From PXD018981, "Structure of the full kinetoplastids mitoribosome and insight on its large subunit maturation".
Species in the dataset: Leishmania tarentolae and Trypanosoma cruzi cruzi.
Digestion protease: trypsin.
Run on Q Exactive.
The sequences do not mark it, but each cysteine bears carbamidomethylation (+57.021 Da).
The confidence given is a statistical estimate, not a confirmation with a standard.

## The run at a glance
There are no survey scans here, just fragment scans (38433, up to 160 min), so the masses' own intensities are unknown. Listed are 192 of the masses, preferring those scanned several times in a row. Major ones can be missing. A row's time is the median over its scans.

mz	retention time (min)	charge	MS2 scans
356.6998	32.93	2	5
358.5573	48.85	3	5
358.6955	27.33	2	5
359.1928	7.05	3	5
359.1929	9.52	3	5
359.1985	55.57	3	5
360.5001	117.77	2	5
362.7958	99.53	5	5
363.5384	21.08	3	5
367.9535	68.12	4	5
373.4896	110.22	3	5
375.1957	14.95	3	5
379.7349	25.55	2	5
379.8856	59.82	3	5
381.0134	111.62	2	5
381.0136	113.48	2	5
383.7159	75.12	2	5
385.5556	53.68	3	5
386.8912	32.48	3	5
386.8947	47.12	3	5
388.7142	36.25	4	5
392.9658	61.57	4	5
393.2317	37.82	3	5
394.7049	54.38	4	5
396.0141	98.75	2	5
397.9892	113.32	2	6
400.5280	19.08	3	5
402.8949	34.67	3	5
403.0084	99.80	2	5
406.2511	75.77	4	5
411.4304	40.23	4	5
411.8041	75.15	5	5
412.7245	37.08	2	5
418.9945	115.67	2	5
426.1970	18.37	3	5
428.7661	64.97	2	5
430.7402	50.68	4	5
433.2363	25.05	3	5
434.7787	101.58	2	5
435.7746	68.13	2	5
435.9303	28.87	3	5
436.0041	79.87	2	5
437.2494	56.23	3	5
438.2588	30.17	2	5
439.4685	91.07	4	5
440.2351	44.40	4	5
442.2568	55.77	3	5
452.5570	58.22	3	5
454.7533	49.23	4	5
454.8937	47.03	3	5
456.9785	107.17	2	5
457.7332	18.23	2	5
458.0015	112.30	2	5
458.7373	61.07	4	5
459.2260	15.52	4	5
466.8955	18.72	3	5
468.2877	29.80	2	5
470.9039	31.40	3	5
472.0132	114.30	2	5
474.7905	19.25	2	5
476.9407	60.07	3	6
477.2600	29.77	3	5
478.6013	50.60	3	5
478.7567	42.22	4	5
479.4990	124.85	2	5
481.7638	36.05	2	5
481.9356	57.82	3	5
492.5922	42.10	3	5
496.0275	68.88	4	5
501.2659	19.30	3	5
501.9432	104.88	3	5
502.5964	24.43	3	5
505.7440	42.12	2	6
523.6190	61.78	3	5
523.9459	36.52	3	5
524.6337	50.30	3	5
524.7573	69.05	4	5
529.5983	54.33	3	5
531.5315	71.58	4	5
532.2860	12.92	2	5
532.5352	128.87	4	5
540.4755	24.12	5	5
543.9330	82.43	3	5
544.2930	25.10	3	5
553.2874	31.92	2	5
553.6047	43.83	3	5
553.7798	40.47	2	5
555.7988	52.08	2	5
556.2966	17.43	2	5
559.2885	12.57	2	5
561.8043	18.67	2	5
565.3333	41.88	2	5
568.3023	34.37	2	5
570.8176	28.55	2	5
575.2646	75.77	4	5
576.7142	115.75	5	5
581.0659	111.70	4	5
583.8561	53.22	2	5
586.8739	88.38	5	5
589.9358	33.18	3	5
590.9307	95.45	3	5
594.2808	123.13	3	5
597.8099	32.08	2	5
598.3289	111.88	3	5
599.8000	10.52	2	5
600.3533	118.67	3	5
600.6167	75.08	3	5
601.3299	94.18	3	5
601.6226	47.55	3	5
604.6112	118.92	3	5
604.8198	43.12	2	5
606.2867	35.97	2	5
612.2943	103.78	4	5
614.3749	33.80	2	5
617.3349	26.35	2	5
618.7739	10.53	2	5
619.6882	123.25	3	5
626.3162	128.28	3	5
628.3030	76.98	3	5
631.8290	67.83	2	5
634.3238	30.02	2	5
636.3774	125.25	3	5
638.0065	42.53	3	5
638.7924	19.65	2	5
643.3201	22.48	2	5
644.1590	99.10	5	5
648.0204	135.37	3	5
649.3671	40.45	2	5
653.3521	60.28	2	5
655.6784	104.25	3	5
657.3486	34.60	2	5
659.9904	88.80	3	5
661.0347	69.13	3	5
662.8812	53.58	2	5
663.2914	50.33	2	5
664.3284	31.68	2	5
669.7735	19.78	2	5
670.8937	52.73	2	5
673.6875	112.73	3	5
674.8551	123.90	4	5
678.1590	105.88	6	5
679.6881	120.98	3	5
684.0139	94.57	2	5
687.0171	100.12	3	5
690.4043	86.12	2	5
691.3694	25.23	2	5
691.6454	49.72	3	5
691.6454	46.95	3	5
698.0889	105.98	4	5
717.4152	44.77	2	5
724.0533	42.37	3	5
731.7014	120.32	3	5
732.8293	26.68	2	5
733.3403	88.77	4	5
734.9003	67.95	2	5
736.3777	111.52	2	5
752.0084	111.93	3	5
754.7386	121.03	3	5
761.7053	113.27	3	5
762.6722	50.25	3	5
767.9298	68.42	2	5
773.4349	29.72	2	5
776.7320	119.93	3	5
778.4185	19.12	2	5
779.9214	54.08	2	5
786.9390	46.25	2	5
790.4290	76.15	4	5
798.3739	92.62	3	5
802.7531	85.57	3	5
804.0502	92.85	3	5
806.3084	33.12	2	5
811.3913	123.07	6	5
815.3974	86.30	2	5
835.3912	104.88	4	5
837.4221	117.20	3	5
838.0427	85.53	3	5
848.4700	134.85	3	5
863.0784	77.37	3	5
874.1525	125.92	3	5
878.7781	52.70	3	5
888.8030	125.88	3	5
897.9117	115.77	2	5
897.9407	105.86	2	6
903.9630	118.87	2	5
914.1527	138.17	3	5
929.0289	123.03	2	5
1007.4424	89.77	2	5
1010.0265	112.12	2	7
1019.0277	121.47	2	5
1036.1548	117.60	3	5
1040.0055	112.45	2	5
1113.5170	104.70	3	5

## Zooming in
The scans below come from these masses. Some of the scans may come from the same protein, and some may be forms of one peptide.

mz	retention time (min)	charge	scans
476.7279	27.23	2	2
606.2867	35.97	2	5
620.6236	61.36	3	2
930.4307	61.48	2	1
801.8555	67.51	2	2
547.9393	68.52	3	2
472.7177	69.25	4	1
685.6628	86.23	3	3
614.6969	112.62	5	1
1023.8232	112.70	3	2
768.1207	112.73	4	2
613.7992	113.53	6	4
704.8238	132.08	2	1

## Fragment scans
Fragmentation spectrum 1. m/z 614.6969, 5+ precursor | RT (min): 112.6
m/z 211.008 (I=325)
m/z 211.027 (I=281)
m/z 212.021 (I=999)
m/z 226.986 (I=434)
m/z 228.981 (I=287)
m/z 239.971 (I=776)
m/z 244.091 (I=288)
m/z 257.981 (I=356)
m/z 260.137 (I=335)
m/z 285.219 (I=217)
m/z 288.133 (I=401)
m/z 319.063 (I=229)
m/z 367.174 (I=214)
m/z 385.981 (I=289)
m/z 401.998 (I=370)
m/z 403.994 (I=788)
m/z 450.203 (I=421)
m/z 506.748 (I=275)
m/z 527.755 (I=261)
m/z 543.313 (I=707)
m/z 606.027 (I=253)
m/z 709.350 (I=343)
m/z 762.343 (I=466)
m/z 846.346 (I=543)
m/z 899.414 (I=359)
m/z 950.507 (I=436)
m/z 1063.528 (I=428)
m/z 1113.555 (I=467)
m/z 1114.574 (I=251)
Interpreted peaks:
ion	m/z
y5+	543.313
b7+	846.346
y10+	1113.555
y9+	950.507
Match: SPTWMNEVPETRYDHLYGVNHPDIAK, 60%; alternatively another sequence or form, 40%
From: Uncharacterized protein (ECC02_005518, A0A7J6Y4Y3, Trypanosoma cruzi), if the peptide is right

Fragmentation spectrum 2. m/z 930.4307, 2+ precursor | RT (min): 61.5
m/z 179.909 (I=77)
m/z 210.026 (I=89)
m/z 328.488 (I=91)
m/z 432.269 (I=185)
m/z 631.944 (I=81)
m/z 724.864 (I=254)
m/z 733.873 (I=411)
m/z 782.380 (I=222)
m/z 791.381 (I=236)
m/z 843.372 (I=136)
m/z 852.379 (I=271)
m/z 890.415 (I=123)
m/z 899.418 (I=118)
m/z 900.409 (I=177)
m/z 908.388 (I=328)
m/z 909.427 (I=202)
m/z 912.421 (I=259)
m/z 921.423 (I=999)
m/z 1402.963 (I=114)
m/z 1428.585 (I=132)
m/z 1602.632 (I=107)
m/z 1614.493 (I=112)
Interpreted peaks:
ion	m/z
precursor-H2O++	921.423
y12++	733.873
b8+	908.388
y12-H2O++	724.864
y13++	791.381
y13-H2O++	782.380
y3+	432.269
b14++	843.372
b12+	1428.585
Match: YDDVRSGDIYEDRTR, 90%
From: Uncharacterized protein (ECC02_005518, A0A7J6Y4Y3, Trypanosoma cruzi)

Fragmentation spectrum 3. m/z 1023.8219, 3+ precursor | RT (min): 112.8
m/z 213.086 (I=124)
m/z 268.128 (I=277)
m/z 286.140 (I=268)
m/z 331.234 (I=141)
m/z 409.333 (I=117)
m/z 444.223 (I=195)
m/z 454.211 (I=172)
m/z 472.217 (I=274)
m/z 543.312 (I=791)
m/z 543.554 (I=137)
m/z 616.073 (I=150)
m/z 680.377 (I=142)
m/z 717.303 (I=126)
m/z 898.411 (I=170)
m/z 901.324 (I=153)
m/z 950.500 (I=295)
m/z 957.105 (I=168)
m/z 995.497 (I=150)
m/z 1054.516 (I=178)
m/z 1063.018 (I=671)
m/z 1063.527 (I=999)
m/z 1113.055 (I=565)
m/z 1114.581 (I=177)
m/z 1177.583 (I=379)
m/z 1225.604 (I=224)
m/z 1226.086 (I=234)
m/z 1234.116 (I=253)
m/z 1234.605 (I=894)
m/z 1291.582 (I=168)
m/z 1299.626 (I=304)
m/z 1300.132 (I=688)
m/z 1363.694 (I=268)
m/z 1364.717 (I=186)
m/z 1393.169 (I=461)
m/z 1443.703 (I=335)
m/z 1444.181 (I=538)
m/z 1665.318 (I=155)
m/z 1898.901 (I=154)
Interpreted peaks:
ion	m/z
y18++ isotope	1063.527
y5+	543.312
y22++ isotope	1300.132
y18++	1063.018
y22++	1299.626
y9+	950.500
b3-H2O+	268.128
b4+	472.217
y12+	1363.694
b3+	286.140
y21++	1234.116
y21-NH3++	1225.604
a4+	444.223
y18-NH3++	1054.516
b4-H2O+	454.211
y6+	680.377
y3+	331.234
b6+	717.303
Match: SPTWMNEVPETRYDHLYGVNHPDIAK, 90%
From: Uncharacterized protein (ECC02_005518, A0A7J6Y4Y3, Trypanosoma cruzi)

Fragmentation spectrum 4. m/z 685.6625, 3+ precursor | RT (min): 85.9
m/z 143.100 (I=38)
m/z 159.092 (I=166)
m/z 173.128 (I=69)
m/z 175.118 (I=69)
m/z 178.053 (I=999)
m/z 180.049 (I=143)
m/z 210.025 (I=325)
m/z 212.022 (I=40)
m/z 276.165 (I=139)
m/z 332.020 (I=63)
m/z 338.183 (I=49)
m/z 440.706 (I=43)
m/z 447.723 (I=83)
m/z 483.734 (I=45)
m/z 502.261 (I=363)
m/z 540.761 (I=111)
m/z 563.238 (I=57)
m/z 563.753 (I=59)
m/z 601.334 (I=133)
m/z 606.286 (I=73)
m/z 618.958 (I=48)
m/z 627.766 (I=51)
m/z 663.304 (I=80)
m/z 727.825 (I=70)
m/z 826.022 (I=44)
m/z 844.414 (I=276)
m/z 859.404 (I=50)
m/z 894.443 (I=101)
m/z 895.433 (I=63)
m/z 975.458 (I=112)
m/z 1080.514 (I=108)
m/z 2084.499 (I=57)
Interpreted peaks:
ion	m/z
y4+	502.261
y7+	844.414
imm(W)	159.092
y2+	276.165
y5+	601.334
y8+	975.458
b9++	540.761
b9+	1080.514
b8+	894.443
b8++	447.723
b11++	663.304
b10++	606.286
b12++	727.825
y1+	175.118
a2+	173.128
y14++	859.404
b3+	338.183
y15+++	618.958
Match: SLHDRSPTWMNEVPETR, 99%
From: Uncharacterized protein (ECC02_005518, A0A7J6Y4Y3, Trypanosoma cruzi)

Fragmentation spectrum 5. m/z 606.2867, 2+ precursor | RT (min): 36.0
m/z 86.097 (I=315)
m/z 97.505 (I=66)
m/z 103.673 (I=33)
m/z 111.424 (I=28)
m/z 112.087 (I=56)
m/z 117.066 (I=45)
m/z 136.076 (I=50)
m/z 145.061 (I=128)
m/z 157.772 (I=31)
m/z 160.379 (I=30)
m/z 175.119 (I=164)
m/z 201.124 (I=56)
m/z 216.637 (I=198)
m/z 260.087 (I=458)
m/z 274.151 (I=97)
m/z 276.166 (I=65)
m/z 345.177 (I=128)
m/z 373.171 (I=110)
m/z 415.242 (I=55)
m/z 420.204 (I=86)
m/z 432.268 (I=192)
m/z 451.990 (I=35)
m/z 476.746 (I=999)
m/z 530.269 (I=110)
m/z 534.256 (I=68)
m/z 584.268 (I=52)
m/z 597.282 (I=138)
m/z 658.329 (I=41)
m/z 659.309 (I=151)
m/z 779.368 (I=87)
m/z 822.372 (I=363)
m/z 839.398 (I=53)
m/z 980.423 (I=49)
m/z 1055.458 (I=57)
Interpreted peaks:
ion	m/z
y7++	476.746
b3+	260.087
y6-NH3+	822.372
imm(L/I)	86.097
y3+	432.268
y1+	175.119
y5-NH3+	659.309
precursor-H2O++	597.282
a4+	345.177
b2+	145.061
b4+	373.171
y4-NH3+	530.269
y6++	420.204
y8++	534.256
y2+	276.166
imm(R-NH3)	112.087
y3-NH3+	415.242
y6+	839.398
imm(Y)	136.076
a2+	117.066
y5-H2O+	658.329
Match: SGDIYEDRTR, 99%
From: Uncharacterized protein (ECC02_005518, A0A7J6Y4Y3, Trypanosoma cruzi)

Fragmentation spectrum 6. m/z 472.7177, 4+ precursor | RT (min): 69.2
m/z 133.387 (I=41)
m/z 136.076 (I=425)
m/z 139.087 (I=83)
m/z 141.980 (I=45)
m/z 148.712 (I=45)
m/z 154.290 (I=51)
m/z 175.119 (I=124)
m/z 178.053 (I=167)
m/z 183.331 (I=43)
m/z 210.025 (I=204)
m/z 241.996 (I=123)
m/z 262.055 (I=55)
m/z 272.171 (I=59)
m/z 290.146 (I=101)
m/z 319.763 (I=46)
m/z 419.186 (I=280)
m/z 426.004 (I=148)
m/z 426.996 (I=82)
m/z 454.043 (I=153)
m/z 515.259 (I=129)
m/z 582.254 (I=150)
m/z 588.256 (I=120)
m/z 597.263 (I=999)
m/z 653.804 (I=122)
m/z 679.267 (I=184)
Interpreted peaks:
ion	m/z
b10++	597.263
imm(Y)	136.076
y3+	419.186
b5+	679.267
y4+	582.254
y1+	175.119
b11++	653.804
b10-H2O++	588.256
y2+	290.146
Match: ERYDDVRSGDIYEDR, 90%
From: Uncharacterized protein (ECC02_005518, A0A7J6Y4Y3, Trypanosoma cruzi)

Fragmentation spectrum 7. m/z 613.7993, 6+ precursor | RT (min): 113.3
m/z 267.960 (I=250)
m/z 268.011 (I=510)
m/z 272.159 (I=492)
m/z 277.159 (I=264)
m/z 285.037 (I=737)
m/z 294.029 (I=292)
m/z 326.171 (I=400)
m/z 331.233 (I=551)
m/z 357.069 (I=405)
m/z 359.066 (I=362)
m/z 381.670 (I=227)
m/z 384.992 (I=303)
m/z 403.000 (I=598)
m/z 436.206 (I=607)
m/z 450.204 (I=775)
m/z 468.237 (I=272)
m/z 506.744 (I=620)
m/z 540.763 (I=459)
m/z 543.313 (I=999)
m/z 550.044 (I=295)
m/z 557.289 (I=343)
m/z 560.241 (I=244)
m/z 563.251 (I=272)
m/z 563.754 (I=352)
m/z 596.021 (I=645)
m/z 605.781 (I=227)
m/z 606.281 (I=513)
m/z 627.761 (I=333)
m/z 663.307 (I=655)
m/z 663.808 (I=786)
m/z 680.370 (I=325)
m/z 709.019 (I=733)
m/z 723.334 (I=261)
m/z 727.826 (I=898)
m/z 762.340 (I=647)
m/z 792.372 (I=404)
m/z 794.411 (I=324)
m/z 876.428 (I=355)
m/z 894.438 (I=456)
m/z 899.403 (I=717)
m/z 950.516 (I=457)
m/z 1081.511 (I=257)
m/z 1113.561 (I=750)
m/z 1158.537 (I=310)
Relative to scan 3, this peptide measures about 608.31 Da heavier. Recurring here: that scan's y3+, y5+ and y6+. Shifted by that mass: scan 3's b3+ to 894.438 (b8+ here).
Interpreted peaks:
ion	m/z
y5+	543.313
b12++	727.826
b11++ isotope	663.808
y10+	1113.561
y18+++	709.019
b11++	663.307
PETRYD internal	762.340
y3+	331.233
b10++	606.281
y5++	272.159
b9++	540.763
b8+	894.438
EVP internal	326.171
b8-H2O+	876.428
y10++	557.289
y6+	680.370
y7+	794.411
Match: SLHDRSPTWMNEVPETRYDHLYGVNHPDIAK, 90%
From: Uncharacterized protein (ECC02_005518, A0A7J6Y4Y3, Trypanosoma cruzi)

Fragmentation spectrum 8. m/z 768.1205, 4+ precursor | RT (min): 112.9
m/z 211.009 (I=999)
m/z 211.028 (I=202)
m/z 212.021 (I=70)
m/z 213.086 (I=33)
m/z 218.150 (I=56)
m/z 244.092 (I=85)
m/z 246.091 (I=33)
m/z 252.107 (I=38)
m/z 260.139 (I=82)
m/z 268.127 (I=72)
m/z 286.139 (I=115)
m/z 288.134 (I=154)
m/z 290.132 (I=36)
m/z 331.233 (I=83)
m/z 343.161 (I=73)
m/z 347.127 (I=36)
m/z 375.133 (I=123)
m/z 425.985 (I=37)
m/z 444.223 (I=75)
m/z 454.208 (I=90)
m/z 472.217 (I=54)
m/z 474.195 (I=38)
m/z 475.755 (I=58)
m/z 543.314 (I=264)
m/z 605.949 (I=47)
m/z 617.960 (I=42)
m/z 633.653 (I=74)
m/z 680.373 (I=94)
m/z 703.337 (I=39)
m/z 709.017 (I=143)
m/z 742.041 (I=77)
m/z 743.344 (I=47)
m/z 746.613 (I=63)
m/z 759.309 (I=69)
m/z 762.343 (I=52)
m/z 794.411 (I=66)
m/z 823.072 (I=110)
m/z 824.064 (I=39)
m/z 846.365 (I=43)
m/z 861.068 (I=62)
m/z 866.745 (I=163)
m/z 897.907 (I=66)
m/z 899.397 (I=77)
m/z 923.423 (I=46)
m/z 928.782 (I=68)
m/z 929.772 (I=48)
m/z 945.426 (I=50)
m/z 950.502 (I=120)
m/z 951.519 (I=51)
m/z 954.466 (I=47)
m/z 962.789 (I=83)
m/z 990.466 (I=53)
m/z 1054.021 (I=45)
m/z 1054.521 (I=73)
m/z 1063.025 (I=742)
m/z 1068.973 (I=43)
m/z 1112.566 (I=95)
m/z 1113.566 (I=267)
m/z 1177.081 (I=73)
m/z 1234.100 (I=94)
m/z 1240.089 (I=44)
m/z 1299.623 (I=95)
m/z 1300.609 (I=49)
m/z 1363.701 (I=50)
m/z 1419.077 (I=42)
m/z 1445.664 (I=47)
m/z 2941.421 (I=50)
The same neutral mass as scan 3, in a different charge state and at about the same time. The peaks in common include that scan's y3+, y5+, y6+, y9+, y12+, y18++, y21++ and y22++.
Interpreted peaks:
ion	m/z
y18++	1063.025
y10+	1113.566
y5+	543.314
y22+++	866.745
TW internal	288.134
y18+++	709.017
MNE internal	375.133
y9+	950.502
b3+	286.139
y21+++	823.072
y22++	1299.623
y19++	1112.566
y21++	1234.100
y6+	680.373
b4-H2O+	454.208
NE internal	244.092
y3+	331.233
TW-CO internal	260.139
y19+++	742.041
a4+	444.223
y16+++	633.653
NEV internal	343.161
y18-NH3++	1054.521
y20++	1177.081
b3-H2O+	268.127
PTWMNE internal	759.309
y23+++	928.782
y7+	794.411
y9++	475.755
y2+	218.150
b4+	472.217
PETRYD internal	762.343
y12+	1363.701
y18-H2O++	1054.021
NH internal	252.107
MN internal	246.091
PD internal	213.086
Match: SPTWMNEVPETRYDHLYGVNHPDIAK, 99%
From: Uncharacterized protein (ECC02_005518, A0A7J6Y4Y3, Trypanosoma cruzi)

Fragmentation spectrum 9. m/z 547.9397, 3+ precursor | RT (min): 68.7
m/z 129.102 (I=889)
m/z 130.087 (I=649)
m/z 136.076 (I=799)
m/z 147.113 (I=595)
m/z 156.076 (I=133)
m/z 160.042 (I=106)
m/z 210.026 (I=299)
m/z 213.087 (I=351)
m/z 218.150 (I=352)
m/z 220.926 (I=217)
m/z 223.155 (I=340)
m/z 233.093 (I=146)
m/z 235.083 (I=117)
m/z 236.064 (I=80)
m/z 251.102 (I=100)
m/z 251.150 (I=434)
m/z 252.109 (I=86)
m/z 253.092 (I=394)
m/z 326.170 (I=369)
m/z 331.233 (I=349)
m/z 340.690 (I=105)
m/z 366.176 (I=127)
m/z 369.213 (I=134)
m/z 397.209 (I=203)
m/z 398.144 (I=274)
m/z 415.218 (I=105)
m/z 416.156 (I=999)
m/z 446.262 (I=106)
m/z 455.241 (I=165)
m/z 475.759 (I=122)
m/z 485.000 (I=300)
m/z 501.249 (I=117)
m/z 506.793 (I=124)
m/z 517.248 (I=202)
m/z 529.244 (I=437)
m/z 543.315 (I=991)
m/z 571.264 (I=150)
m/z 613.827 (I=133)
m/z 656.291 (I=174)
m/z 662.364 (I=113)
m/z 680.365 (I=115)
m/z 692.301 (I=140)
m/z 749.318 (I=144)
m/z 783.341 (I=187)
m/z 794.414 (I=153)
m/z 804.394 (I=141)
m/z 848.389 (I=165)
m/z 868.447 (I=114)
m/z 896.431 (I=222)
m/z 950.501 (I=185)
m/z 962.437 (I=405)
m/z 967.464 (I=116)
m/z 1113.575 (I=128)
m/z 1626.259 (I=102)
Against scan 3, the neutral mass is about 1427.65 Da lighter. Recurring here: scan 3's y3+, y5+, y6+ and y9+.
Interpreted peaks:
ion	m/z
b3+	416.156
y5+	543.315
y1-H2O+	129.102
imm(Y)	136.076
y1-NH3+	130.087
y1+	147.113
b4+	529.244
HL internal	251.150
b8+	962.437
DH internal	253.092
PDI internal	326.170
y2+	218.150
PD internal	213.087
y3+	331.233
HL-CO internal	223.155
b3-H2O+	398.144
PDIA internal	397.209
y9+	950.501
b11++	656.291
b7+	848.389
y12+++	455.241
y7+	794.414
b6+	749.318
b5+	692.301
y11++	613.827
y10+	1113.575
DHL internal	366.176
y9++	475.759
y6+	680.365
y6-H2O+	662.364
y4+	446.262
y6++	340.690
a2+	251.102
NH internal	252.109
Match: YDHLYGVNHPDIAK, 99%
From: Uncharacterized protein (ECC02_005518, A0A7J6Y4Y3, Trypanosoma cruzi)

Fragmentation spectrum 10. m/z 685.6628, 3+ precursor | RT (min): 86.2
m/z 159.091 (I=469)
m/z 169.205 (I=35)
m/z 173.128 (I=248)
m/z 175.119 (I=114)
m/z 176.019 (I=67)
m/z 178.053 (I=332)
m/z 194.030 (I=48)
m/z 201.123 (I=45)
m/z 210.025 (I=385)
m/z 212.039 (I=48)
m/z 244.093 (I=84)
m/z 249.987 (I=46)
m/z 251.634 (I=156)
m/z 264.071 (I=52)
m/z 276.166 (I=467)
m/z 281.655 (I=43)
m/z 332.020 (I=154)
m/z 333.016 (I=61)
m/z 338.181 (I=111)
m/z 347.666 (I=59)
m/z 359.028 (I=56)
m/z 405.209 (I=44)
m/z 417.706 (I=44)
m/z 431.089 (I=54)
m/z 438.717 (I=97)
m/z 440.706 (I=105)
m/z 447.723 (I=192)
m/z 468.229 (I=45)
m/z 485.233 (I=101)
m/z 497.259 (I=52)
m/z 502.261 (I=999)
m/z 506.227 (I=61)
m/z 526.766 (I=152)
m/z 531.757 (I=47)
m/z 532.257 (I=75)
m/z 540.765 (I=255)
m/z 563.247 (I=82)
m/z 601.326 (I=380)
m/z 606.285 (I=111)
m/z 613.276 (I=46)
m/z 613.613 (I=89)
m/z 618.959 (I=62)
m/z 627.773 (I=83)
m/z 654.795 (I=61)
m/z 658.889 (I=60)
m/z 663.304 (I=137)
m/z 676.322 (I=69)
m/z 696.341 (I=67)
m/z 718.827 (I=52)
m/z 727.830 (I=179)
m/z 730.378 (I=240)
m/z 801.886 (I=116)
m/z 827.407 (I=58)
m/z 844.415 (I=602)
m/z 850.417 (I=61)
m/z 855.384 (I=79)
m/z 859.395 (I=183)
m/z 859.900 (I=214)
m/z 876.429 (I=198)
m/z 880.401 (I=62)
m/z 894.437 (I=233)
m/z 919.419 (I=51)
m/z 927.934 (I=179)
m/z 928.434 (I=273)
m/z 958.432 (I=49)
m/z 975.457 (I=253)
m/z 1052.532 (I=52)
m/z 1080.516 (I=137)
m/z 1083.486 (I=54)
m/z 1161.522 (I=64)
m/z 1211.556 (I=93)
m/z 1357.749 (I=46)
The same precursor as scan 4 and at about the same time. The peaks in common include scan 4's y1+, y2+, y4+, y5+, y7+, y8+, y14++ and y15+++.
Interpreted peaks:
ion	m/z
y4+	502.261
y7+	844.415
imm(W)	159.091
y2+	276.166
y5+	601.326
y15++ isotope	928.434
b9++	540.765
y8+	975.457
a2+	173.128
y6+	730.378
b8+	894.437
y14++ isotope	859.900
b8-H2O+	876.429
b8++	447.723
y14++	859.395
y15++	927.934
b12++	727.830
y4++	251.634
b11++	663.304
b9+	1080.516
y13++	801.886
y1+	175.119
b10++	606.285
b3+	338.181
y4-NH3+	485.233
b8-H2O++	438.717
b10+	1211.556
NE internal	244.093
b9-NH3++	532.257
b6+	696.341
y9+	1161.522
y15+++	618.959
b11-NH3++	654.795
b12-H2O++	718.827
a9+	1052.532
y15-NH3++	919.419
y8-NH3+	958.432
b9-H2O++	531.757
b2+	201.123
y3+	405.209
Match: SLHDRSPTWMNEVPETR, 99%
From: Uncharacterized protein (ECC02_005518, A0A7J6Y4Y3, Trypanosoma cruzi)

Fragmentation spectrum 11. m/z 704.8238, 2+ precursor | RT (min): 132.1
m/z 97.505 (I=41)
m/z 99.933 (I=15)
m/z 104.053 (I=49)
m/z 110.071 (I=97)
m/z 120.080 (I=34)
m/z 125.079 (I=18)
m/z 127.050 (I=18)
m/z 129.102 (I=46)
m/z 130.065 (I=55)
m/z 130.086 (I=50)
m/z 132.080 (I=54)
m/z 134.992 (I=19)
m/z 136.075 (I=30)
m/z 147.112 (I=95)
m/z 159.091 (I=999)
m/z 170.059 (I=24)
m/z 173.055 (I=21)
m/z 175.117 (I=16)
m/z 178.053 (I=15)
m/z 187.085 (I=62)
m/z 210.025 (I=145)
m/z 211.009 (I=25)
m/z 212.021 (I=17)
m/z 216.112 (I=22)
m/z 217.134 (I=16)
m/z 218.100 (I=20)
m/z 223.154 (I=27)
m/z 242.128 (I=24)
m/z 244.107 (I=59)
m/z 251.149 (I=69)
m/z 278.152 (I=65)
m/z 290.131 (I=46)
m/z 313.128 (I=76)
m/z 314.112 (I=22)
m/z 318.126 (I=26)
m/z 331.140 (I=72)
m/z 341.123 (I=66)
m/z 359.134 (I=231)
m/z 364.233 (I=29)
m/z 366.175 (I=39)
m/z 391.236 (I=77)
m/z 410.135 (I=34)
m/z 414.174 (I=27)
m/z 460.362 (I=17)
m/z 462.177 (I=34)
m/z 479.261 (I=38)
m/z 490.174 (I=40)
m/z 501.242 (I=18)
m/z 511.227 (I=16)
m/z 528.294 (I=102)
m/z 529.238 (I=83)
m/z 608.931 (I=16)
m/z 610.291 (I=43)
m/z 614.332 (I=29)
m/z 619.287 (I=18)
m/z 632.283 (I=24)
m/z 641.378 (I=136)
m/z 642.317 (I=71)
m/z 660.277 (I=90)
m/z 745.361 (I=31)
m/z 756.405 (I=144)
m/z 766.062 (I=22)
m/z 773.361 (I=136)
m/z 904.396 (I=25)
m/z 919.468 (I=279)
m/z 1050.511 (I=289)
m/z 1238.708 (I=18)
Interpreted peaks:
ion	m/z
imm(W)	159.091
y8+	1050.511
y7+	919.468
b3+	359.134
y6+	756.405
y5+	641.378
y4+	528.294
imm(H)	110.071
y1+	147.112
YDLH internal	529.238
y3+	391.236
a3+	331.140
LH internal	251.149
b3-H2O+	341.123
y2+	278.152
GW internal	244.107
y1-NH3+	130.086
imm(M)	104.053
y1-H2O+	129.102
WM-CO internal	290.131
b4+	490.174
DLH internal	366.175
DLHL internal	479.261
MYD internal	410.135
a4+	462.177
imm(Y)	136.075
LHL internal	364.233
LH-CO internal	223.154
WM internal	318.126
GW-CO internal	216.112
b2+	173.055
Match: N[+0.9840]GWMYDLHLMK, 98%
From: Uncharacterized protein (ECC02_005518, A0A7J6Y4Y3, Trypanosoma cruzi)

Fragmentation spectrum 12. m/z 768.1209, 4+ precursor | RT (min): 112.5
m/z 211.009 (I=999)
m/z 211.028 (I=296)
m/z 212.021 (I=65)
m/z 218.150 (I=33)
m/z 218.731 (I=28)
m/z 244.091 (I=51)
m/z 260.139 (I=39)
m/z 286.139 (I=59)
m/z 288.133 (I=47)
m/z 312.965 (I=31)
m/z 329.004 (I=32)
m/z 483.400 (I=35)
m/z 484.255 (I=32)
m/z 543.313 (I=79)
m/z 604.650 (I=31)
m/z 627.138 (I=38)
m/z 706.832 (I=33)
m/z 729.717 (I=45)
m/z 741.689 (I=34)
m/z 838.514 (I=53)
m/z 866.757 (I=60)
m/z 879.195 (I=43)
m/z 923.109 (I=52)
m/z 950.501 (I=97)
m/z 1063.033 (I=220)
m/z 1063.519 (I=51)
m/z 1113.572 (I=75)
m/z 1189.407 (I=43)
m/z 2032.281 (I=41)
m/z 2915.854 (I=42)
Same precursor as scan 8 and at about the same time. Shared peaks include scan 8's b3+, y2+, y5+, y9+, y10+, y18++ and y22+++.
Interpreted peaks:
ion	m/z
y18++	1063.033
y9+	950.501
y5+	543.313
y10+	1113.572
y22+++	866.757
b3+	286.139
y2+	218.150
PETR internal	484.255
Match: SPTWMNEVPETRYDHLYGVNHPDIAK, 90%
From: Uncharacterized protein (ECC02_005518, A0A7J6Y4Y3, Trypanosoma cruzi)

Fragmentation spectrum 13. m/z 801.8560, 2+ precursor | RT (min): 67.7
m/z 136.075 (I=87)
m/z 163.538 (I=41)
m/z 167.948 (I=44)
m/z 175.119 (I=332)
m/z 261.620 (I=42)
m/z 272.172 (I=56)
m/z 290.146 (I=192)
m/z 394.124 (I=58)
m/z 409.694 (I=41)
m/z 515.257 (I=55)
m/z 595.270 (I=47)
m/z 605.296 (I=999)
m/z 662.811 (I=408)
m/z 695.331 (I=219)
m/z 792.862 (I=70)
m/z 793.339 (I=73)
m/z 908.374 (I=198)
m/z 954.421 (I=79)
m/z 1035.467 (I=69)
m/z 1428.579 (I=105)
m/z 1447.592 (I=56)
Relative to scan 2, this peptide measures about 257.15 Da lighter. Recurring here: that scan's b8+ and b12+. Shifted by that mass, divided by the ion's charge: scan 2's y3+ to 175.119 (y1+ here), y12++ to 605.296 (y10++ here), y13++ to 662.811 (y11++ here).
Interpreted peaks:
ion	m/z
y10++	605.296
y11++	662.811
y1+	175.119
y5+	695.331
b8+	908.374
y2+	290.146
b12+	1428.579
imm(Y)	136.075
y8+	954.421
b7+	793.339
b3+	394.124
Match: YDDVRSGDIYEDR, 99%
From: Uncharacterized protein (ECC02_005518, A0A7J6Y4Y3, Trypanosoma cruzi)

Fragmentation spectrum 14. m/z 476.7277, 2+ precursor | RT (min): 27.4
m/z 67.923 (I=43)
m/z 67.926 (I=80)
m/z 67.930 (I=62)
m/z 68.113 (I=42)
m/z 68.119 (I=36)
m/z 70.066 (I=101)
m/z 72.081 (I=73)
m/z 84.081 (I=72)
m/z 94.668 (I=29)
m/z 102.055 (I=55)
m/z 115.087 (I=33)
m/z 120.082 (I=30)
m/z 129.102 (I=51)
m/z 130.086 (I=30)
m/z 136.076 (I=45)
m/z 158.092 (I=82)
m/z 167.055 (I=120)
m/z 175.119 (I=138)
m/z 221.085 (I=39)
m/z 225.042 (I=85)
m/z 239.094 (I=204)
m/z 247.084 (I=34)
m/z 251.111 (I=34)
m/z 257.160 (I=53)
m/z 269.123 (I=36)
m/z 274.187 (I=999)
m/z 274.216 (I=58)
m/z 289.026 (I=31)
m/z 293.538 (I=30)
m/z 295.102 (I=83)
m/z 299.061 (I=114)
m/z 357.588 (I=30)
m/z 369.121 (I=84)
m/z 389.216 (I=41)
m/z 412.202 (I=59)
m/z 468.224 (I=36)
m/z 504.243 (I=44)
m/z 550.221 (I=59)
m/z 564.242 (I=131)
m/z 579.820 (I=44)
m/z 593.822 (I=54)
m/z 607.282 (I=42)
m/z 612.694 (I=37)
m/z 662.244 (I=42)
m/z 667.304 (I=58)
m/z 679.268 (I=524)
Interpreted peaks:
ion	m/z
y2+	274.187
b5+	679.268
y1+	175.119
b4+	564.242
y1-NH3+	158.092
imm(V)	72.081
y6++	412.202
y5+	667.304
a1+	102.055
y2-NH3+	257.160
imm(Y)	136.076
y4+	504.243
b5-NH3+	662.244
y3+	389.216
b2-NH3+	269.123
Match: ERYDDVR, 99%
From: Uncharacterized protein (ECC02_005518, A0A7J6Y4Y3, Trypanosoma cruzi)

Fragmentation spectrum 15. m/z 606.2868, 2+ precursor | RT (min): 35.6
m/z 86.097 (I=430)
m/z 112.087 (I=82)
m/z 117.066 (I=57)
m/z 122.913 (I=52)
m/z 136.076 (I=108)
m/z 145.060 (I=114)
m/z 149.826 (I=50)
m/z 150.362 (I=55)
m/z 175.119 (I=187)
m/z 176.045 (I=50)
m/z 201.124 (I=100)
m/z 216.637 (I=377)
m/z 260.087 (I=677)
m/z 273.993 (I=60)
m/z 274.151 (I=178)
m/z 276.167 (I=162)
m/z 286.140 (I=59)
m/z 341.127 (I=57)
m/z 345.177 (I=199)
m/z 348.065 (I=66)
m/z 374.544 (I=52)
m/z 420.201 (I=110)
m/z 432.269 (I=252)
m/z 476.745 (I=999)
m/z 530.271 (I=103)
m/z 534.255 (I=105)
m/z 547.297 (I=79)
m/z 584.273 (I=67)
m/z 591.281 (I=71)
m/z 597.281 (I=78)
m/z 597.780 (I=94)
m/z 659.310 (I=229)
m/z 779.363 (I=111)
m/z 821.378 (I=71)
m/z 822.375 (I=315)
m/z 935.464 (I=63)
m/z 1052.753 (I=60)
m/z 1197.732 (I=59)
Same precursor as scan 5 and at about the same time. Recurring here: scan 5's b2+, b3+, y1+, y2+, y3+, y6++, y7++ and y8++.
Interpreted peaks:
ion	m/z
y7++	476.745
b3+	260.087
imm(L/I)	86.097
y6-NH3+	822.375
y3+	432.269
y5-NH3+	659.310
y1+	175.119
y2+	276.167
b2+	145.060
y6++	420.201
imm(Y)	136.076
y8++	534.255
y4-NH3+	530.271
precursor-NH3++	597.780
imm(R-NH3)	112.087
y4+	547.297
precursor-H2O++	597.281
y6-H2O+	821.378
y7-NH3+	935.464
GDI internal	286.140
a2+	117.066
Match: SGDIYEDRTR, 99%
From: Uncharacterized protein (ECC02_005518, A0A7J6Y4Y3, Trypanosoma cruzi)

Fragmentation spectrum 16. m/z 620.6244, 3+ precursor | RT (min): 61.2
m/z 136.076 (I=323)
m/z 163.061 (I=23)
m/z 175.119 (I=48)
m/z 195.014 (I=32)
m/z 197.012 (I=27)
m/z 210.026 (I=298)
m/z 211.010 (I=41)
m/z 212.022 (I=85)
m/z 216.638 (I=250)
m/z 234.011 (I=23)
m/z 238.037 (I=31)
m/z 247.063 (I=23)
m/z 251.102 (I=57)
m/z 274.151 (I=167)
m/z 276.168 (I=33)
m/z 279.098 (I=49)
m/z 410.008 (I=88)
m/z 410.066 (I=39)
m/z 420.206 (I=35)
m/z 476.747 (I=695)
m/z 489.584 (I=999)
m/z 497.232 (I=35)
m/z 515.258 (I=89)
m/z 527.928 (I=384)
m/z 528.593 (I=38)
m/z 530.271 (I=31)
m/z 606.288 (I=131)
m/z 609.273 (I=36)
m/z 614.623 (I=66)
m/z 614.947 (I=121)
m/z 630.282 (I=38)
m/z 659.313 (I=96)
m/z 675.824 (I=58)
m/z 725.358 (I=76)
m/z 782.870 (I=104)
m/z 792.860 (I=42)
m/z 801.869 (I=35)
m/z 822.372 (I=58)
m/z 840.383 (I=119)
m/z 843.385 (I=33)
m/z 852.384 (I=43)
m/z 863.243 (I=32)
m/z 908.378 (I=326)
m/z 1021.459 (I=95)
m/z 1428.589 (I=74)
The same neutral mass as scan 2, at another charge and at about the same time. Shared peaks include scan 2's b8+, b12+ and b14++.
Interpreted peaks:
ion	m/z
y12+++	489.584
y7++	476.747
y13+++	527.928
b8+	908.378
imm(Y)	136.076
y3++	216.638
y4++	274.151
y10++	606.288
precursor-NH3+++	614.947
y14-NH3++	840.383
y13-NH3++	782.870
y5-NH3+	659.313
b9+	1021.459
y12-NH3++	725.358
b12+	1428.589
precursor-H2O+++	614.623
y6-NH3+	822.372
y11-NH3++	675.824
a2+	251.102
b2+	279.098
y1+	175.119
b13++	792.860
y6++	420.206
b14++	843.385
y2+	276.168
y4-NH3+	530.271
Match: YDDVRSGDIYEDRTR, 99%
From: Uncharacterized protein (ECC02_005518, A0A7J6Y4Y3, Trypanosoma cruzi)

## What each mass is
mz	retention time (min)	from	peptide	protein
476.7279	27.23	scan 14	ERYDDVR	Uncharacterized protein (A0A7J6Y4Y3)
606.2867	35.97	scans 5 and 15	SGDIYEDRTR	Uncharacterized protein (A0A7J6Y4Y3)
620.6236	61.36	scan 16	YDDVRSGDIYEDRTR	Uncharacterized protein (A0A7J6Y4Y3)
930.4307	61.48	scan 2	YDDVRSGDIYEDRTR	Uncharacterized protein (A0A7J6Y4Y3)
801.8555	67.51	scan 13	YDDVRSGDIYEDR	Uncharacterized protein (A0A7J6Y4Y3)
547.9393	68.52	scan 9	YDHLYGVNHPDIAK	Uncharacterized protein (A0A7J6Y4Y3)
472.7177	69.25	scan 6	ERYDDVRSGDIYEDR	Uncharacterized protein (A0A7J6Y4Y3)
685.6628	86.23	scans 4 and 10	SLHDRSPTWMNEVPETR	Uncharacterized protein (A0A7J6Y4Y3)
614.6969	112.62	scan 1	SPTWMNEVPETRYDHLYGVNHPDIAK (uncertain)	Uncharacterized protein (A0A7J6Y4Y3), if the peptide is right
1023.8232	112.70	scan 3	SPTWMNEVPETRYDHLYGVNHPDIAK	Uncharacterized protein (A0A7J6Y4Y3)
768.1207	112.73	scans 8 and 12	SPTWMNEVPETRYDHLYGVNHPDIAK	Uncharacterized protein (A0A7J6Y4Y3)
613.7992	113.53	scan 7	SLHDRSPTWMNEVPETRYDHLYGVNHPDIAK	Uncharacterized protein (A0A7J6Y4Y3)
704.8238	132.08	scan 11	N[+0.9840]GWMYDLHLMK	Uncharacterized protein (A0A7J6Y4Y3)

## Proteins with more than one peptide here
- Scans 2, 3, 4, 5, 6, 7, 8, 9, 10, 11, 12, 13, 14, 15 and 16: 10 peptides of Uncharacterized protein (ECC02_005518, A0A7J6Y4Y3, Trypanosoma cruzi). These scans cover residues 410-420 and 473-520 of its 581 residues. Scan 1 may belong here too.